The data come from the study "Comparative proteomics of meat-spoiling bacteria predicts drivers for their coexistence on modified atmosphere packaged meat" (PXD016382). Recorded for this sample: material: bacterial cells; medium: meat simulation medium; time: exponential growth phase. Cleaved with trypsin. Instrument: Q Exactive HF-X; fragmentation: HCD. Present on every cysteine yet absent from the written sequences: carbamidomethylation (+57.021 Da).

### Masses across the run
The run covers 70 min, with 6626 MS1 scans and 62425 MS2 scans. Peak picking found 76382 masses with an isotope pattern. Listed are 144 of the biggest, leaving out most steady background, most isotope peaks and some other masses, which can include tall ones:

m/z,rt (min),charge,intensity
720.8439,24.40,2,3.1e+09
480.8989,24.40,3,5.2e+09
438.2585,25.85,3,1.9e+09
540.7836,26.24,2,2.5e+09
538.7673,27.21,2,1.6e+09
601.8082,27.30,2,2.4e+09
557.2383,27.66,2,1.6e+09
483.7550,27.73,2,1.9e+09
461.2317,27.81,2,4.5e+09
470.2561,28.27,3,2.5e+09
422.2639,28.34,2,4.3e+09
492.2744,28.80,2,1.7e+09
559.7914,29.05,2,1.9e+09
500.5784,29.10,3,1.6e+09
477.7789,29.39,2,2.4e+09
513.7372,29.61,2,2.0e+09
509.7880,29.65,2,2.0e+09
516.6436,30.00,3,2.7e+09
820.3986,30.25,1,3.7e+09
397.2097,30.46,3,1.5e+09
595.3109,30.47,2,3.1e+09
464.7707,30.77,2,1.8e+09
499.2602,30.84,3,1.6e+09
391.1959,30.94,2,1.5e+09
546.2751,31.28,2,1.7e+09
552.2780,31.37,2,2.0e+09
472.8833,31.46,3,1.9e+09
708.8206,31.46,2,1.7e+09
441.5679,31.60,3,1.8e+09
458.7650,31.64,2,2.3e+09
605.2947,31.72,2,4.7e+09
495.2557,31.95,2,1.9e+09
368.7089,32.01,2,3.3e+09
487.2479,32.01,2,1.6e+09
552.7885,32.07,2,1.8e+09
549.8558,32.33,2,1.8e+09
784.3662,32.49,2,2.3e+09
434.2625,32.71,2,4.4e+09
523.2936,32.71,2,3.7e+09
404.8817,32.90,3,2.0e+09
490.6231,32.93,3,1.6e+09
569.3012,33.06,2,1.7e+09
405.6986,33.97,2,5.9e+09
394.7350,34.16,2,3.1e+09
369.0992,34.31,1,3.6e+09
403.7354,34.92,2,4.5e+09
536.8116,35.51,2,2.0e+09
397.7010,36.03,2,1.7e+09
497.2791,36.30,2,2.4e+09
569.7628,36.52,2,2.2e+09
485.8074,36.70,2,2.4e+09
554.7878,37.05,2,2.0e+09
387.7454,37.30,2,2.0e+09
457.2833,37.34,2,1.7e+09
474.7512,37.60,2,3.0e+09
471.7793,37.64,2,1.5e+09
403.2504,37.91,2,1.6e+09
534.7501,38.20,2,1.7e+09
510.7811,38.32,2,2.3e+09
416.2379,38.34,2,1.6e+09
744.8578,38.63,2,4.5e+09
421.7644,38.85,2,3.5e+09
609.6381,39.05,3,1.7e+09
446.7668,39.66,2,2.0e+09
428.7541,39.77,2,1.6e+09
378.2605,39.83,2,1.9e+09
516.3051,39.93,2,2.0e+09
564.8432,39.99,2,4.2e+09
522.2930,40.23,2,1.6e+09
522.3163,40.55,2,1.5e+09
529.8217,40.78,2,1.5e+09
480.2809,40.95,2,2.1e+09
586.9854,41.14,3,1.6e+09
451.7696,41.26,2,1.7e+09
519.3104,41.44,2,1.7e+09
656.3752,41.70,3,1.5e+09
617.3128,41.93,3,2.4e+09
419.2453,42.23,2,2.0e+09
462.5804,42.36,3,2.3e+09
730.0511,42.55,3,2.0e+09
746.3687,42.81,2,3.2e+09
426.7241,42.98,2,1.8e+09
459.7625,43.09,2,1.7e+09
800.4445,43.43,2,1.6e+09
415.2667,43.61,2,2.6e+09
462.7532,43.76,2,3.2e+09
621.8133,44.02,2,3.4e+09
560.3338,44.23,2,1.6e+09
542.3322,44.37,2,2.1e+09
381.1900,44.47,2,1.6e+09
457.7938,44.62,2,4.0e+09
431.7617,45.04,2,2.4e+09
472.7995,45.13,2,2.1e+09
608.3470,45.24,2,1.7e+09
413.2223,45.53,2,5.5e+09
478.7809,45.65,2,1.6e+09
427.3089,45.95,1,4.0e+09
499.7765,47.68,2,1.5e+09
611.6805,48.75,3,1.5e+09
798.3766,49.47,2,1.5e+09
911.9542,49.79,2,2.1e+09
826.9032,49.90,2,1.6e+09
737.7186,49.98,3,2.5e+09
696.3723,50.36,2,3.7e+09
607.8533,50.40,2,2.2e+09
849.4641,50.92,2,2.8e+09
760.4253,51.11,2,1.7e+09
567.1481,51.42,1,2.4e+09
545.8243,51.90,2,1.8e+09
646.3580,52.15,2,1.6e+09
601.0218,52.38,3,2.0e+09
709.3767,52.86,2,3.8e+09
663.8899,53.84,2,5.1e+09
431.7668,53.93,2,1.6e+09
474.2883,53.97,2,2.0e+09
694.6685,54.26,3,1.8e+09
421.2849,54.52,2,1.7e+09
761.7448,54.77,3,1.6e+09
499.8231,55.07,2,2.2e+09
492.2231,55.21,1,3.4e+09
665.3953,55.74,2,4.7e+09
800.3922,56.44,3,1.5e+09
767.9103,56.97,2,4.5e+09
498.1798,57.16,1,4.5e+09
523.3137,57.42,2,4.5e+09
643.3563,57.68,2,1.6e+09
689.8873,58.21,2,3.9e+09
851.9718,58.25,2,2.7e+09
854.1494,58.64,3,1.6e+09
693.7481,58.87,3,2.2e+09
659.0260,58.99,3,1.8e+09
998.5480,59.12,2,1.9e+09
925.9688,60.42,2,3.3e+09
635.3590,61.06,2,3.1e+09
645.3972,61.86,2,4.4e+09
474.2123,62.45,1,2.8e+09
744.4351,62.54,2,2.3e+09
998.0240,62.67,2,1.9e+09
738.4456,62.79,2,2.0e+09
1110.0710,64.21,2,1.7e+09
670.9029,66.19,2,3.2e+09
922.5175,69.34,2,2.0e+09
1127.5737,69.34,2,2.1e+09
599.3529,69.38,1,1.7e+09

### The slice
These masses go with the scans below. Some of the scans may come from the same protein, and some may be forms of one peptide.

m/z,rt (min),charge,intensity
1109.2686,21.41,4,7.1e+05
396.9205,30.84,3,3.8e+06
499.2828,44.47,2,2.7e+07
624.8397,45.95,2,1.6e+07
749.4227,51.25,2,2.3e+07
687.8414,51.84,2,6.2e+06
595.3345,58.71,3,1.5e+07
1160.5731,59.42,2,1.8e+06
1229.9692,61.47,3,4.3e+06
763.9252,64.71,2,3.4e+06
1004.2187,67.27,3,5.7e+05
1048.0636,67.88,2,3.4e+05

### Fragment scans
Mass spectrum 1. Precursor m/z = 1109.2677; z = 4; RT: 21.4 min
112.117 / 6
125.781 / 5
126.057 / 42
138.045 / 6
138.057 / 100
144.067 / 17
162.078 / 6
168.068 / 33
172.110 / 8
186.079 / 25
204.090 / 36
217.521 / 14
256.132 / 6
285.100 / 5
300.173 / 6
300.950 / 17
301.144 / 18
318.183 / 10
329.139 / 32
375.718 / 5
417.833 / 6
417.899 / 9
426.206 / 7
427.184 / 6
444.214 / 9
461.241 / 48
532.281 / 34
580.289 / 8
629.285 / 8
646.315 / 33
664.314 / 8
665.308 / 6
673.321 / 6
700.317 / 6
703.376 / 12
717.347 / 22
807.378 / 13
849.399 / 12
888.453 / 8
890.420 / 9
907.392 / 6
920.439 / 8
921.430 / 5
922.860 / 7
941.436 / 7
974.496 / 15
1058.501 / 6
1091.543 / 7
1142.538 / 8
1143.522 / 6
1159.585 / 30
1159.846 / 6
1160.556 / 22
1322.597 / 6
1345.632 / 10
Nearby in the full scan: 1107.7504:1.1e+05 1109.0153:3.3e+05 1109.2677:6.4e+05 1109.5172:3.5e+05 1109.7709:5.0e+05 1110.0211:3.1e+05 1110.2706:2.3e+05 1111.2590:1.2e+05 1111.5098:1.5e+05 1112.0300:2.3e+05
Explained peaks: nothing assigned
Interpretation: unassigned

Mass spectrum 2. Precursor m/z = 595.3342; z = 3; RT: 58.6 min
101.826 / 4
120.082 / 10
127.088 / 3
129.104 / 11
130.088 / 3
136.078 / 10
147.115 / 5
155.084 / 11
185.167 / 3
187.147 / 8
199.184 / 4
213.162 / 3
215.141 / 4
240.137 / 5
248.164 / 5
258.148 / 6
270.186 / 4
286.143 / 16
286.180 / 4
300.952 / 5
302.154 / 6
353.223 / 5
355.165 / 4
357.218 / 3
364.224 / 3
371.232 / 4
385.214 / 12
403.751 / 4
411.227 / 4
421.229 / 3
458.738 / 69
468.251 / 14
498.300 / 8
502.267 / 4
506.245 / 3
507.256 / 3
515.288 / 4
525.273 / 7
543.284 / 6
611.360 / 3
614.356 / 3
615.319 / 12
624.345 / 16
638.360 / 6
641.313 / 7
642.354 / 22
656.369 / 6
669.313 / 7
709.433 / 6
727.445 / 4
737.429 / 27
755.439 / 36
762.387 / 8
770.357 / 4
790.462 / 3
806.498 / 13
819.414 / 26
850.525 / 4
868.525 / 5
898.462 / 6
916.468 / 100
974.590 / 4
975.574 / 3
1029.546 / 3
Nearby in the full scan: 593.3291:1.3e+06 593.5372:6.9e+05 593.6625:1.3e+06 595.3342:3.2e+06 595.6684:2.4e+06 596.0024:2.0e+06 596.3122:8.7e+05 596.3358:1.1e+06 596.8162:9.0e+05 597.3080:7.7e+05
Explained peaks:
* 147.115 = y1
* 248.164 = y2
* 411.227 = y3
* 468.251 = y4
* 615.319 = y5
* 762.387 = y6
* 819.414 = y7
* 916.468 = y8
* 458.738 = y8(2+)
* 1029.546 = y9
* 258.148 = b2
* 543.284 = b5
* 642.354 = b6
* 755.439 = b7
* 868.525 = b8
* 129.104 = y1-H2O
* 130.088 = y1-NH3
* 898.462 = y8-H2O
* 240.137 = b2-H2O
* 355.165 = b3-H2O
* 525.273 = b5-H2O
* 624.345 = b6-H2O
* 737.429 = b7-H2O
* 515.288 = a5
* 614.356 = a6
* 727.445 = a7
* 127.088 = internal PG-CO
* 155.084 = internal PG
* 185.167 = internal IV-CO
* 213.162 = internal IV
* 270.186 = internal GIV
* 286.143 = internal DGI
* 302.154 = internal PGF
* 385.214 = internal DGIV
* 506.245 = internal PGFFG
* 669.313 = internal PGFFGY
* 120.082 = imm. F
* 136.078 = imm. Y
Interpretation: EKDGIVIIPGFFGYTK (99%)
From: Aspartokinase (RAK27_01810, A0AAW9JV98)

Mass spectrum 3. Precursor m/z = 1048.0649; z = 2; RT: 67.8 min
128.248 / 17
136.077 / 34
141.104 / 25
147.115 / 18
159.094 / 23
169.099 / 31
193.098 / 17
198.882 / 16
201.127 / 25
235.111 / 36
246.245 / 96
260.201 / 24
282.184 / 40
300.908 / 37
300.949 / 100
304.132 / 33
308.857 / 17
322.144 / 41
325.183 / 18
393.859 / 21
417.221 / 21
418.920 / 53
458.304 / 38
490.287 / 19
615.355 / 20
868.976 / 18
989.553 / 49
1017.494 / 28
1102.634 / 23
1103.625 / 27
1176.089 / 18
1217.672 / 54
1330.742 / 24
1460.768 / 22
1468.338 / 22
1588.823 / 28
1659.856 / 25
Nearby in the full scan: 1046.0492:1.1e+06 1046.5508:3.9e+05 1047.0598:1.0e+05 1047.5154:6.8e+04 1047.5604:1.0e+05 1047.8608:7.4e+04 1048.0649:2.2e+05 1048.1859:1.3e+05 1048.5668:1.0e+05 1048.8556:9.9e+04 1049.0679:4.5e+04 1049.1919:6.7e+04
Explained peaks:
* 147.115 = y1
* 260.201 = y2
* 490.287 = y4
* 989.553 = y9
* 1102.634 = y10
* 1217.672 = y11
* 1330.742 = y12
* 1588.823 = y14
* 1659.856 = y15
* 235.111 = b2
* 322.144 = b3
* 304.132 = b3-H2O
* 417.221 = b4-H2O
* 136.077 = imm. Y
Interpretation: YASIAEELDLGSEIITEIK picked at isotope +1 (99%)
From: Aspartokinase (RAK27_01810, A0AAW9JV98)

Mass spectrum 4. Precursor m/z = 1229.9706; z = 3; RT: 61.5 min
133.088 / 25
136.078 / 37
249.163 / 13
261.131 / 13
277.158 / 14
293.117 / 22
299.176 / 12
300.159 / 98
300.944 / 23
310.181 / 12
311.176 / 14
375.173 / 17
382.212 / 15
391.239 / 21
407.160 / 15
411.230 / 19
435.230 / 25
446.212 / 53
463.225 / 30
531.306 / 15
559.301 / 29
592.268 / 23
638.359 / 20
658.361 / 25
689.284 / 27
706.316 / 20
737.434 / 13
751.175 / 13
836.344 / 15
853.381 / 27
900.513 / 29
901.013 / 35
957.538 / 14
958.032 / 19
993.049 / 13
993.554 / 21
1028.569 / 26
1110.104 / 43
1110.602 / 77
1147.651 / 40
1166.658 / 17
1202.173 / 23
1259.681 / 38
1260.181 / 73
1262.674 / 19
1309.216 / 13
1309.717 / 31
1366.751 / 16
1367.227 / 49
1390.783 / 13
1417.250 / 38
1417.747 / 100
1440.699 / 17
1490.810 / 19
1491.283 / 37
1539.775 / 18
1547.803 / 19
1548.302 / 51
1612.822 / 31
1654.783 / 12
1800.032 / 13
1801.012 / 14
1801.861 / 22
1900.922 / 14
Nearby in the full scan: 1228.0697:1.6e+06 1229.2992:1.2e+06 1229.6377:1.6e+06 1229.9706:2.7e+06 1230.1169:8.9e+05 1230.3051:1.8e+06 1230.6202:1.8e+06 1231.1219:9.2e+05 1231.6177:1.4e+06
Explained peaks:
* 310.181 = y2
* 411.230 = y3
* 638.359 = y5
* 737.434 = y6
* 1147.651 = y10
* 1262.674 = y11
* 1390.783 = y12
* 1800.032 = y16
* 900.513 = y16(2+)
* 957.538 = y17(2+)
* 993.049 = y18(2+)
* 1028.569 = y19(2+)
* 1110.104 = y20(2+)
* 1166.658 = y21(2+)
* 1202.173 = y22(2+)
* 1259.681 = y23(2+)
* 1309.216 = y24(2+)
* 1417.250 = y26(2+)
* 1490.810 = y27(2+)
* 1547.803 = y28(2+)
* 300.159 = b3
* 463.225 = b4
* 592.268 = b5
* 706.316 = b6
* 853.381 = b7
* 311.176 = y5-NH3(2+)
* 689.284 = b6-NH3
* 836.344 = b7-NH3
* 435.230 = a4
* 407.160 = internal YEN
* 136.078 = imm. Y
* 901.013 = y16(2+) 13C
* 958.032 = y17(2+) 13C
* 993.554 = y18(2+) 13C
* 1110.602 = y20(2+) 13C
* 1260.181 = y23(2+) 13C
* 1309.717 = y24(2+) 13C
* 1417.747 = y26(2+) 13C
* 1548.302 = y28(2+) 13C
Interpretation: ADLYENFTDVDAIYAANPNVVKDPAEIVNLTYK picked at isotope +2 (98%)
From: Aspartokinase (RAK27_01810, A0AAW9JV98)

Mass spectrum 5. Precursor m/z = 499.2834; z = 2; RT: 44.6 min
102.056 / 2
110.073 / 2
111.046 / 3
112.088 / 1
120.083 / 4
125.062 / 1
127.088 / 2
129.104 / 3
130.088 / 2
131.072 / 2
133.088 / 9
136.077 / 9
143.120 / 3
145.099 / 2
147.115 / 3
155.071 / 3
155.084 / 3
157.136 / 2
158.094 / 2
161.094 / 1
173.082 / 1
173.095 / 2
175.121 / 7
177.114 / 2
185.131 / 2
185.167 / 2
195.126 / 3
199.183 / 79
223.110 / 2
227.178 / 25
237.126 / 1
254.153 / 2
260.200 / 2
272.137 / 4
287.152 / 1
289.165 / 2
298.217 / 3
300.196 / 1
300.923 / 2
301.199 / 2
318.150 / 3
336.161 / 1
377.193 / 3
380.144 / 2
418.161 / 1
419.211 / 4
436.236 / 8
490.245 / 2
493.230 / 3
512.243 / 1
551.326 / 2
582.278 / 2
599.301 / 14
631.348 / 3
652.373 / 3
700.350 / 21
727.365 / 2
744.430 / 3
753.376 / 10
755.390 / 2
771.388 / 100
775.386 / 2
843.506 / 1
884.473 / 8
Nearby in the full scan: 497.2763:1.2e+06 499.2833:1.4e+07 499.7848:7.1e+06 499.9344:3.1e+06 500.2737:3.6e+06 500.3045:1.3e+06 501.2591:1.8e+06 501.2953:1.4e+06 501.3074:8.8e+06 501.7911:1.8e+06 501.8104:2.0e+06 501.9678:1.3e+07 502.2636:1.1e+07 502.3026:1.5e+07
Explained peaks:
* 175.121 = y1
* 289.165 = y2
* 436.236 = y3
* 599.301 = y4
* 700.350 = y5
* 771.388 = y6
* 884.473 = y7
* 227.178 = b2
* 298.217 = b3
* 158.094 = y1-NH3
* 272.137 = y2-NH3
* 419.211 = y3-NH3
* 582.278 = y4-NH3
* 753.376 = y6-H2O
* 377.193 = y6-H2O(2+)
* 199.183 = a2
* 145.099 = internal AT-CO
* 155.084 = internal AT-H2O
* 157.136 = internal IA-CO
* 173.095 = internal AT
* 185.131 = internal IA
* 318.150 = internal ATY-H2O
* 336.161 = internal ATY
* 112.088 = imm. R-NH3
* 120.083 = imm. F
* 136.077 = imm. Y
Interpretation: LIATYFNR (99%)
From: Aspartokinase (RAK27_01810, A0AAW9JV98)

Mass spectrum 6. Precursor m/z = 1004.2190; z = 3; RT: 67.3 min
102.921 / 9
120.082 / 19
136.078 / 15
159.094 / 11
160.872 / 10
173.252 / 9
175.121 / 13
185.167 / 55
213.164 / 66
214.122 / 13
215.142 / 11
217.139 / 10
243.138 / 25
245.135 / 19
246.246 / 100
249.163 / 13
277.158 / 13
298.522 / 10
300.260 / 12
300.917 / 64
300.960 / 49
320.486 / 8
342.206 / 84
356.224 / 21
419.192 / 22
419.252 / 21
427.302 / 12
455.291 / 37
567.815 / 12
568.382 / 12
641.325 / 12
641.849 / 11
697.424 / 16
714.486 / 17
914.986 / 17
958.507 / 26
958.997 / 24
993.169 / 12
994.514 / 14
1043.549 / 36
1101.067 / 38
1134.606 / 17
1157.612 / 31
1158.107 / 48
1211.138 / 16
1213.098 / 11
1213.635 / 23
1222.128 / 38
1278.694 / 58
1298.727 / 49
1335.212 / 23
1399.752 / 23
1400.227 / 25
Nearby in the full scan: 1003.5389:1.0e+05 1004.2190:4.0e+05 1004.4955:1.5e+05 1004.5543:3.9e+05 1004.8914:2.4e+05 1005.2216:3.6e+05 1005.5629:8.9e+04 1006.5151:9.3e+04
Explained peaks:
* 175.121 = y1
* 714.486 = y6
* 1298.727 = y12
* 1399.752 = y13
* 914.986 = y16(2+)
* 958.507 = y17(2+)
* 1043.549 = y19(2+)
* 1101.067 = y20(2+)
* 1157.612 = y21(2+)
* 1222.128 = y22(2+)
* 1278.694 = y23(2+)
* 1335.212 = y24(2+)
* 213.164 = b2
* 342.206 = b3
* 455.291 = b4
* 568.382 = b5
* 697.424 = b6
* 1213.098 = y22-H2O(2+)
* 1213.635 = y22-NH3(2+)
* 185.167 = a2
* 215.142 = internal LT
* 243.138 = internal LE
* 356.224 = internal LEI
* 136.078 = imm. Y
* 1158.107 = y21(2+) 13C
Interpretation: VLEILELDGLSYEHTPSGIDDLTVILR (99%)
From: Aspartokinase (RAK27_01810, A0AAW9JV98)

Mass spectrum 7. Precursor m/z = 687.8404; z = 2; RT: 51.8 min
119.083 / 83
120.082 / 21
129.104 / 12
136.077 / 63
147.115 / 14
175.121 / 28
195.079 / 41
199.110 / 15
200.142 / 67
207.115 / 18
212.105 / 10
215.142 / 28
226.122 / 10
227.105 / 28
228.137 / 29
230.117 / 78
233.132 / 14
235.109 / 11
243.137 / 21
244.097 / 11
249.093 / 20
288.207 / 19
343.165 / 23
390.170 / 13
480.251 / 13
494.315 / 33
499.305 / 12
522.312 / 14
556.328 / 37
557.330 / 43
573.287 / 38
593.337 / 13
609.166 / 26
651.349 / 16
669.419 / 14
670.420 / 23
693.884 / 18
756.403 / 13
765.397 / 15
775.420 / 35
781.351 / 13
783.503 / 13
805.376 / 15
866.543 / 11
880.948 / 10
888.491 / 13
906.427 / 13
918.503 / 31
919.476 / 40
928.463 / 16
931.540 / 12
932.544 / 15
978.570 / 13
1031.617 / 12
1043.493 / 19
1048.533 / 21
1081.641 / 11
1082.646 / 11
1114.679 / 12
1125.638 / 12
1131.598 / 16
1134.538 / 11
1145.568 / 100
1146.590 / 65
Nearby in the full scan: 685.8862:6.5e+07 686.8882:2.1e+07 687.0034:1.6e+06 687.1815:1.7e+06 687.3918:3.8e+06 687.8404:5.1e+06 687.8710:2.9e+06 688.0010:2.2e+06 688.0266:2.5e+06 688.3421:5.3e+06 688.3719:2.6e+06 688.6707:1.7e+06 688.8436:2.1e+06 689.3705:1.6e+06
Explained peaks:
* 147.115 = y1
* 480.251 = y4
* 593.337 = y5
* 756.403 = y6
* 919.476 = y7
* 1145.568 = y9
* 573.287 = y9(2+)
* 230.117 = b2
* 129.104 = y1-H2O
* 212.105 = b2-H2O
* 390.170 = internal PEY
* 781.351 = internal PEYYLD
* 120.082 = imm. F
* 136.077 = imm. Y
Interpretation: TQPEYYLDAFK (99%)
From: Aspartokinase (RAK27_01810, A0AAW9JV98)
Probably co-isolated: FRPMTGDTLDYNEFISR, charge 3, m/z 688.01; its peaks: y1 175.121, y4 522.312, y6 765.397, b7 805.376, b8 906.427, y7 928.463, y8 1043.493, b10 1134.538

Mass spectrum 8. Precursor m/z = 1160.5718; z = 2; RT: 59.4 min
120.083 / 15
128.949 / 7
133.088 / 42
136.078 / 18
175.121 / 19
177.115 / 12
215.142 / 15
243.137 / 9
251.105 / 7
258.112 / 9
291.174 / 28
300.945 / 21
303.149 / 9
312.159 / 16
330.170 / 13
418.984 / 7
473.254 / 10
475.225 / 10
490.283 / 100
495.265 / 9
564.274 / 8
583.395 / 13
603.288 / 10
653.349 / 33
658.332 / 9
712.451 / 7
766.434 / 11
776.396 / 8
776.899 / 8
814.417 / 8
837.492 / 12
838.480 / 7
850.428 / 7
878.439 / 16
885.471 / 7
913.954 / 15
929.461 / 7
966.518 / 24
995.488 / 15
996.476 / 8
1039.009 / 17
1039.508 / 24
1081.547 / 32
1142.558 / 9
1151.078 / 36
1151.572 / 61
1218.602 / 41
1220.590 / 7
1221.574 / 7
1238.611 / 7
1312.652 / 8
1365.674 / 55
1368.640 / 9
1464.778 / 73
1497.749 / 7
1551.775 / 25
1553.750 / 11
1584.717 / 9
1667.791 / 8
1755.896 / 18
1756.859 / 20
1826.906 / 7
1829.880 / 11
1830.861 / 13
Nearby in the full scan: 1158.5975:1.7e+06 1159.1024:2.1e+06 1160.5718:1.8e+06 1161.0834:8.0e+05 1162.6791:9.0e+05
Explained peaks:
* 175.121 = y1
* 490.283 = y4
* 653.349 = y5
* 766.434 = y6
* 966.518 = y8
* 1081.547 = y9
* 1218.602 = y10
* 1365.674 = y11
* 1551.775 = y13
* 776.396 = y13(2+)
* 878.439 = y15(2+)
* 1826.906 = y16
* 913.954 = y16(2+)
* 995.488 = y17(2+)
* 1039.009 = y18(2+)
* 243.137 = b2
* 330.170 = b3
* 564.274 = b5
* 1238.611 = b11
* 473.254 = y4-NH3
* 312.159 = b3-H2O
* 475.225 = b4-H2O
* 603.288 = b6-H2O
* 1220.590 = b11-H2O
* 215.142 = a2
* 251.105 = internal SY
* 120.083 = imm. F
* 136.078 = imm. Y
* 776.899 = y13(2+) 13C
* 1039.508 = y18(2+) 13C
Interpretation: ELSYAGFSVFHDEALYPAFR picked at isotope +1 (99%)
From: Aspartokinase (RAK27_01810, A0AAW9JV98)

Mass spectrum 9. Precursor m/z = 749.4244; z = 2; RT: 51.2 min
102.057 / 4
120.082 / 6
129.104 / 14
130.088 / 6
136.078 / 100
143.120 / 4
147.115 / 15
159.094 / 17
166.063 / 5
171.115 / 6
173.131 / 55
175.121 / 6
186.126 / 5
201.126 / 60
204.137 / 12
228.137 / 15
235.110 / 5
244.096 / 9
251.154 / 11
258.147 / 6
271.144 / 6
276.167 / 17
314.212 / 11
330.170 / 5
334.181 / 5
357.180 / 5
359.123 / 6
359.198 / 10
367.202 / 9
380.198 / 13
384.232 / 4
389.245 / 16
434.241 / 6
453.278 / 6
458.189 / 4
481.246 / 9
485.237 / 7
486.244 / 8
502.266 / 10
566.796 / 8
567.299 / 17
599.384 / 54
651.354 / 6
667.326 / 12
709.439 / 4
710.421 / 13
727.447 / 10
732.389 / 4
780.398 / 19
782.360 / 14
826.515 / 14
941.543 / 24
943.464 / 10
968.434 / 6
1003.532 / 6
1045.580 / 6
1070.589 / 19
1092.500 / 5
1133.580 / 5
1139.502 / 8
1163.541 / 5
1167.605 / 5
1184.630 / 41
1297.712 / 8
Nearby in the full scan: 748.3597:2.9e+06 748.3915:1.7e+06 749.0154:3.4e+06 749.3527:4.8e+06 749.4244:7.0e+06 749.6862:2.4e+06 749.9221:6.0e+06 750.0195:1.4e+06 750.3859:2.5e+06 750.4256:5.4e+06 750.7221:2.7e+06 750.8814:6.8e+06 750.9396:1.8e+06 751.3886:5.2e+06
Explained peaks:
* 147.115 = y1
* 389.245 = y3
* 599.384 = y5
* 727.447 = y6
* 826.515 = y7
* 941.543 = y8
* 1070.589 = y9
* 1184.630 = y10
* 1297.712 = y11
* 201.126 = b2
* 314.212 = b3
* 129.104 = y1-H2O
* 130.088 = y1-NH3
* 258.147 = y2-H2O
* 709.439 = y6-H2O
* 710.421 = y6-NH3
* 1167.605 = y10-NH3
* 173.131 = a2
* 228.137 = internal IN
* 244.096 = internal NE
* 357.180 = internal INE
* 359.123 = internal NED
* 453.278 = internal PILE
* 102.057 = imm. E
Interpretation: SLINEDVQPILEK (99%)
From: Aspartokinase (RAK27_01810, A0AAW9JV98)

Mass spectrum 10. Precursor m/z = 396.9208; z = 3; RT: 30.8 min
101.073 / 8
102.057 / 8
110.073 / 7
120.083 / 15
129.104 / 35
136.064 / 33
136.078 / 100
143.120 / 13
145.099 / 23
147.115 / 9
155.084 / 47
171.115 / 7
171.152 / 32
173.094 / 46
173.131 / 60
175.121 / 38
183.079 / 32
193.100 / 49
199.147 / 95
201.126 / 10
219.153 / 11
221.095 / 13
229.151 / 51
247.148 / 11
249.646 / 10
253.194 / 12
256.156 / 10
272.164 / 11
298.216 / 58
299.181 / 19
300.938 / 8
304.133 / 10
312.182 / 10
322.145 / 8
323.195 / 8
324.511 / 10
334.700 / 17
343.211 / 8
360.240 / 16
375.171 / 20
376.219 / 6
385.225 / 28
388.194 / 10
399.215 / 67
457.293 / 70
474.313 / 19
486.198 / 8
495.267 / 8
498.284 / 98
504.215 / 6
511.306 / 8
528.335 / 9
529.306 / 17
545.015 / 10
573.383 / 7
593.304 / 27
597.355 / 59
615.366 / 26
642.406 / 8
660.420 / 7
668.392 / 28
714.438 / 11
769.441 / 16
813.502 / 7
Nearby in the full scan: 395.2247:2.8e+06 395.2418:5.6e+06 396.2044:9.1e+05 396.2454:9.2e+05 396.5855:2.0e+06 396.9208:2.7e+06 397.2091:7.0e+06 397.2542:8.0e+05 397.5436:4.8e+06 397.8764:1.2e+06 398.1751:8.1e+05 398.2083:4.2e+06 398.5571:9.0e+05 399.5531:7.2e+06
Explained peaks:
* 175.121 = y1
* 360.240 = y3
* 457.293 = y4
* 229.151 = y4(2+)
* 528.335 = y5
* 615.366 = y6
* 714.438 = y7
* 813.502 = y8
* 474.313 = b4
* 573.383 = b5
* 660.420 = b6
* 343.211 = y3-NH3
* 511.306 = y5-NH3
* 256.156 = y5-NH3(2+)
* 597.355 = y6-H2O
* 299.181 = y6-H2O(2+)
* 642.406 = b6-H2O
* 298.216 = internal VVV
* 120.083 = imm. F
Interpretation: KFVVVSAPGKR picked at isotope +1 (99%)
From: Aspartokinase (RAK27_01810, A0AAW9JV98)

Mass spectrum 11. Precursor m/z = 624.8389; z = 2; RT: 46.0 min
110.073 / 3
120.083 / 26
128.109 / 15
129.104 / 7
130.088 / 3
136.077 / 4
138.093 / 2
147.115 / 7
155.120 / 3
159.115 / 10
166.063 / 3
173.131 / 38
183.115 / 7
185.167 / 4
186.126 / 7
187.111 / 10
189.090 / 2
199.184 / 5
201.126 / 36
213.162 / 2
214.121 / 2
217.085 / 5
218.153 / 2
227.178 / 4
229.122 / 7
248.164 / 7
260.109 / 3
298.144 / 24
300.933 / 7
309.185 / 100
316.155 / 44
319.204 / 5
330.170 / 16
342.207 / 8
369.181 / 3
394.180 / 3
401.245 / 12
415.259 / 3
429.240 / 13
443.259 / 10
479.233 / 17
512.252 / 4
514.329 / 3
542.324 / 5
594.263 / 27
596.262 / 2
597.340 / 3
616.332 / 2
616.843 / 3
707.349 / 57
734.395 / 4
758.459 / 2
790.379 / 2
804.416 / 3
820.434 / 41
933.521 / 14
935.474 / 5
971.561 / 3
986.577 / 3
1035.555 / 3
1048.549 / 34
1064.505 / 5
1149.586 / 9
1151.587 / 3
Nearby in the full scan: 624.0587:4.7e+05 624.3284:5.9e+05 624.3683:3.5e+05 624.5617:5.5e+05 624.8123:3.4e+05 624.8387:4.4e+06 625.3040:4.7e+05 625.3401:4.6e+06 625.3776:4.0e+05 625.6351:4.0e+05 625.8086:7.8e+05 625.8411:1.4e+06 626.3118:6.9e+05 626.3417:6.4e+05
Explained peaks:
* 147.115 = y1
* 248.164 = y2
* 319.204 = y3
* 479.233 = y4
* 594.263 = y5
* 707.349 = y6
* 820.434 = y7
* 933.521 = y8
* 1048.549 = y9
* 1149.586 = y10
* 201.126 = b2
* 316.155 = b3
* 429.240 = b4
* 542.324 = b5
* 129.104 = y1-H2O
* 130.088 = y1-NH3
* 183.115 = b2-H2O
* 298.144 = b3-H2O
* 173.131 = a2
* 401.245 = a4
* 514.329 = a5
* 189.090 = internal TD-CO
* 199.184 = internal LL-CO
* 217.085 = internal TD
* 227.178 = internal LL
* 229.122 = internal DL
* 330.170 = internal TDL
* 342.207 = internal DLL
* 443.259 = internal TDLL
Interpretation: VTDLLIDCATK (99%)
From: Aspartokinase (RAK27_01810, A0AAW9JV98)

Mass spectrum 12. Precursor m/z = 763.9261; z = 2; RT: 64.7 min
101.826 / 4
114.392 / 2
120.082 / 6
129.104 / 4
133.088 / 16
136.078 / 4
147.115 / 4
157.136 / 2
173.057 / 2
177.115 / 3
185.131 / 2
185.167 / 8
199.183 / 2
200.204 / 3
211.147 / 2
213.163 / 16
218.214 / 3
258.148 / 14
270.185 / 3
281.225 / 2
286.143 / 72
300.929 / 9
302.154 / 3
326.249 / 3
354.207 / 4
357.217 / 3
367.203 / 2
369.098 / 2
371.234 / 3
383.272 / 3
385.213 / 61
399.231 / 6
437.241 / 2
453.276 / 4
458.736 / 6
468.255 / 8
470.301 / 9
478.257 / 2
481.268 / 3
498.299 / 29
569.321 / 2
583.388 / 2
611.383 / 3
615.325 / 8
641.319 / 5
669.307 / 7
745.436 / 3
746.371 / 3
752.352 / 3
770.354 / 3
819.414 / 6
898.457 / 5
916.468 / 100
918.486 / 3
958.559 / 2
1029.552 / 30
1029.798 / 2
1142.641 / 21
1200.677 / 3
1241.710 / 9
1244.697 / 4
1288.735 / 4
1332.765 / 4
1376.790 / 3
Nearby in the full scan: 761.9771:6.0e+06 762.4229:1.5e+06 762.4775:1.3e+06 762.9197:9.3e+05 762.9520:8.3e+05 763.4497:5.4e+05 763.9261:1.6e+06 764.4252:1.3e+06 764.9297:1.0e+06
Compared with scan 2, this peptide measures about 257.14 Da lighter. The peaks in common include that scan's y1, y4, y5, y7, y8, y8(2+) and y9. Shifted by that mass: scan 2's b5 to 286.143 (b3 here), b6 to 385.213 (b4 here), b7 to 498.299 (b5 here), b8 to 611.383 (b6 here).
Explained peaks:
* 147.115 = y1
* 468.255 = y4
* 615.325 = y5
* 819.414 = y7
* 916.468 = y8
* 458.736 = y8(2+)
* 1029.552 = y9
* 1142.641 = y10
* 1241.710 = y11
* 173.057 = b2
* 286.143 = b3
* 385.213 = b4
* 498.299 = b5
* 611.383 = b6
* 129.104 = y1-H2O
* 898.457 = y8-H2O
* 367.203 = b4-H2O
* 258.148 = a3
* 357.217 = a4
* 470.301 = a5
* 583.388 = a6
* 185.167 = internal IV-CO
* 211.147 = internal IP
* 213.163 = internal IV
* 270.185 = internal GIV
* 302.154 = internal PGF
* 326.249 = internal IVI
* 383.272 = internal GIVI
* 669.307 = internal PGFFGY
* 120.082 = imm. F
* 136.078 = imm. Y
Interpretation: DGIVIIPGFFGYTK (99%)
From: Aspartokinase (RAK27_01810, A0AAW9JV98)

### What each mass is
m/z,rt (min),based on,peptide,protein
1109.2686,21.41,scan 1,unlabelled,-
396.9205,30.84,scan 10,KFVVVSAPGKR picked at isotope +1,Aspartokinase (A0AAW9JV98)
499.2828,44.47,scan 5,LIATYFNR,Aspartokinase (A0AAW9JV98)
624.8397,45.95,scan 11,VTDLLIDCATK,Aspartokinase (A0AAW9JV98)
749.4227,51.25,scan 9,SLINEDVQPILEK,Aspartokinase (A0AAW9JV98)
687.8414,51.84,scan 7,TQPEYYLDAFK,Aspartokinase (A0AAW9JV98)
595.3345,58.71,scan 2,EKDGIVIIPGFFGYTK,Aspartokinase (A0AAW9JV98)
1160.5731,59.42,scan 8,ELSYAGFSVFHDEALYPAFR picked at isotope +1,Aspartokinase (A0AAW9JV98)
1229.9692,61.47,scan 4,ADLYENFTDVDAIYAANPNVVKDPAEIVNLTYK picked at isotope +2,Aspartokinase (A0AAW9JV98)
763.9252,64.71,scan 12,DGIVIIPGFFGYTK,Aspartokinase (A0AAW9JV98)
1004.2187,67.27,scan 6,VLEILELDGLSYEHTPSGIDDLTVILR,Aspartokinase (A0AAW9JV98)
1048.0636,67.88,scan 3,YASIAEELDLGSEIITEIK picked at isotope +1,Aspartokinase (A0AAW9JV98)

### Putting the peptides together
- Scans 2, 3, 4, 5, 6, 7, 8, 9, 10, 11 and 12: 11 peptides of Aspartokinase (RAK27_01810, A0AAW9JV98). These scans cover residues 31-41, 48-71, 76-94, 106-116, 126-133, 172-187, 212-244, 248-267 and 327-353 of its 450 residues.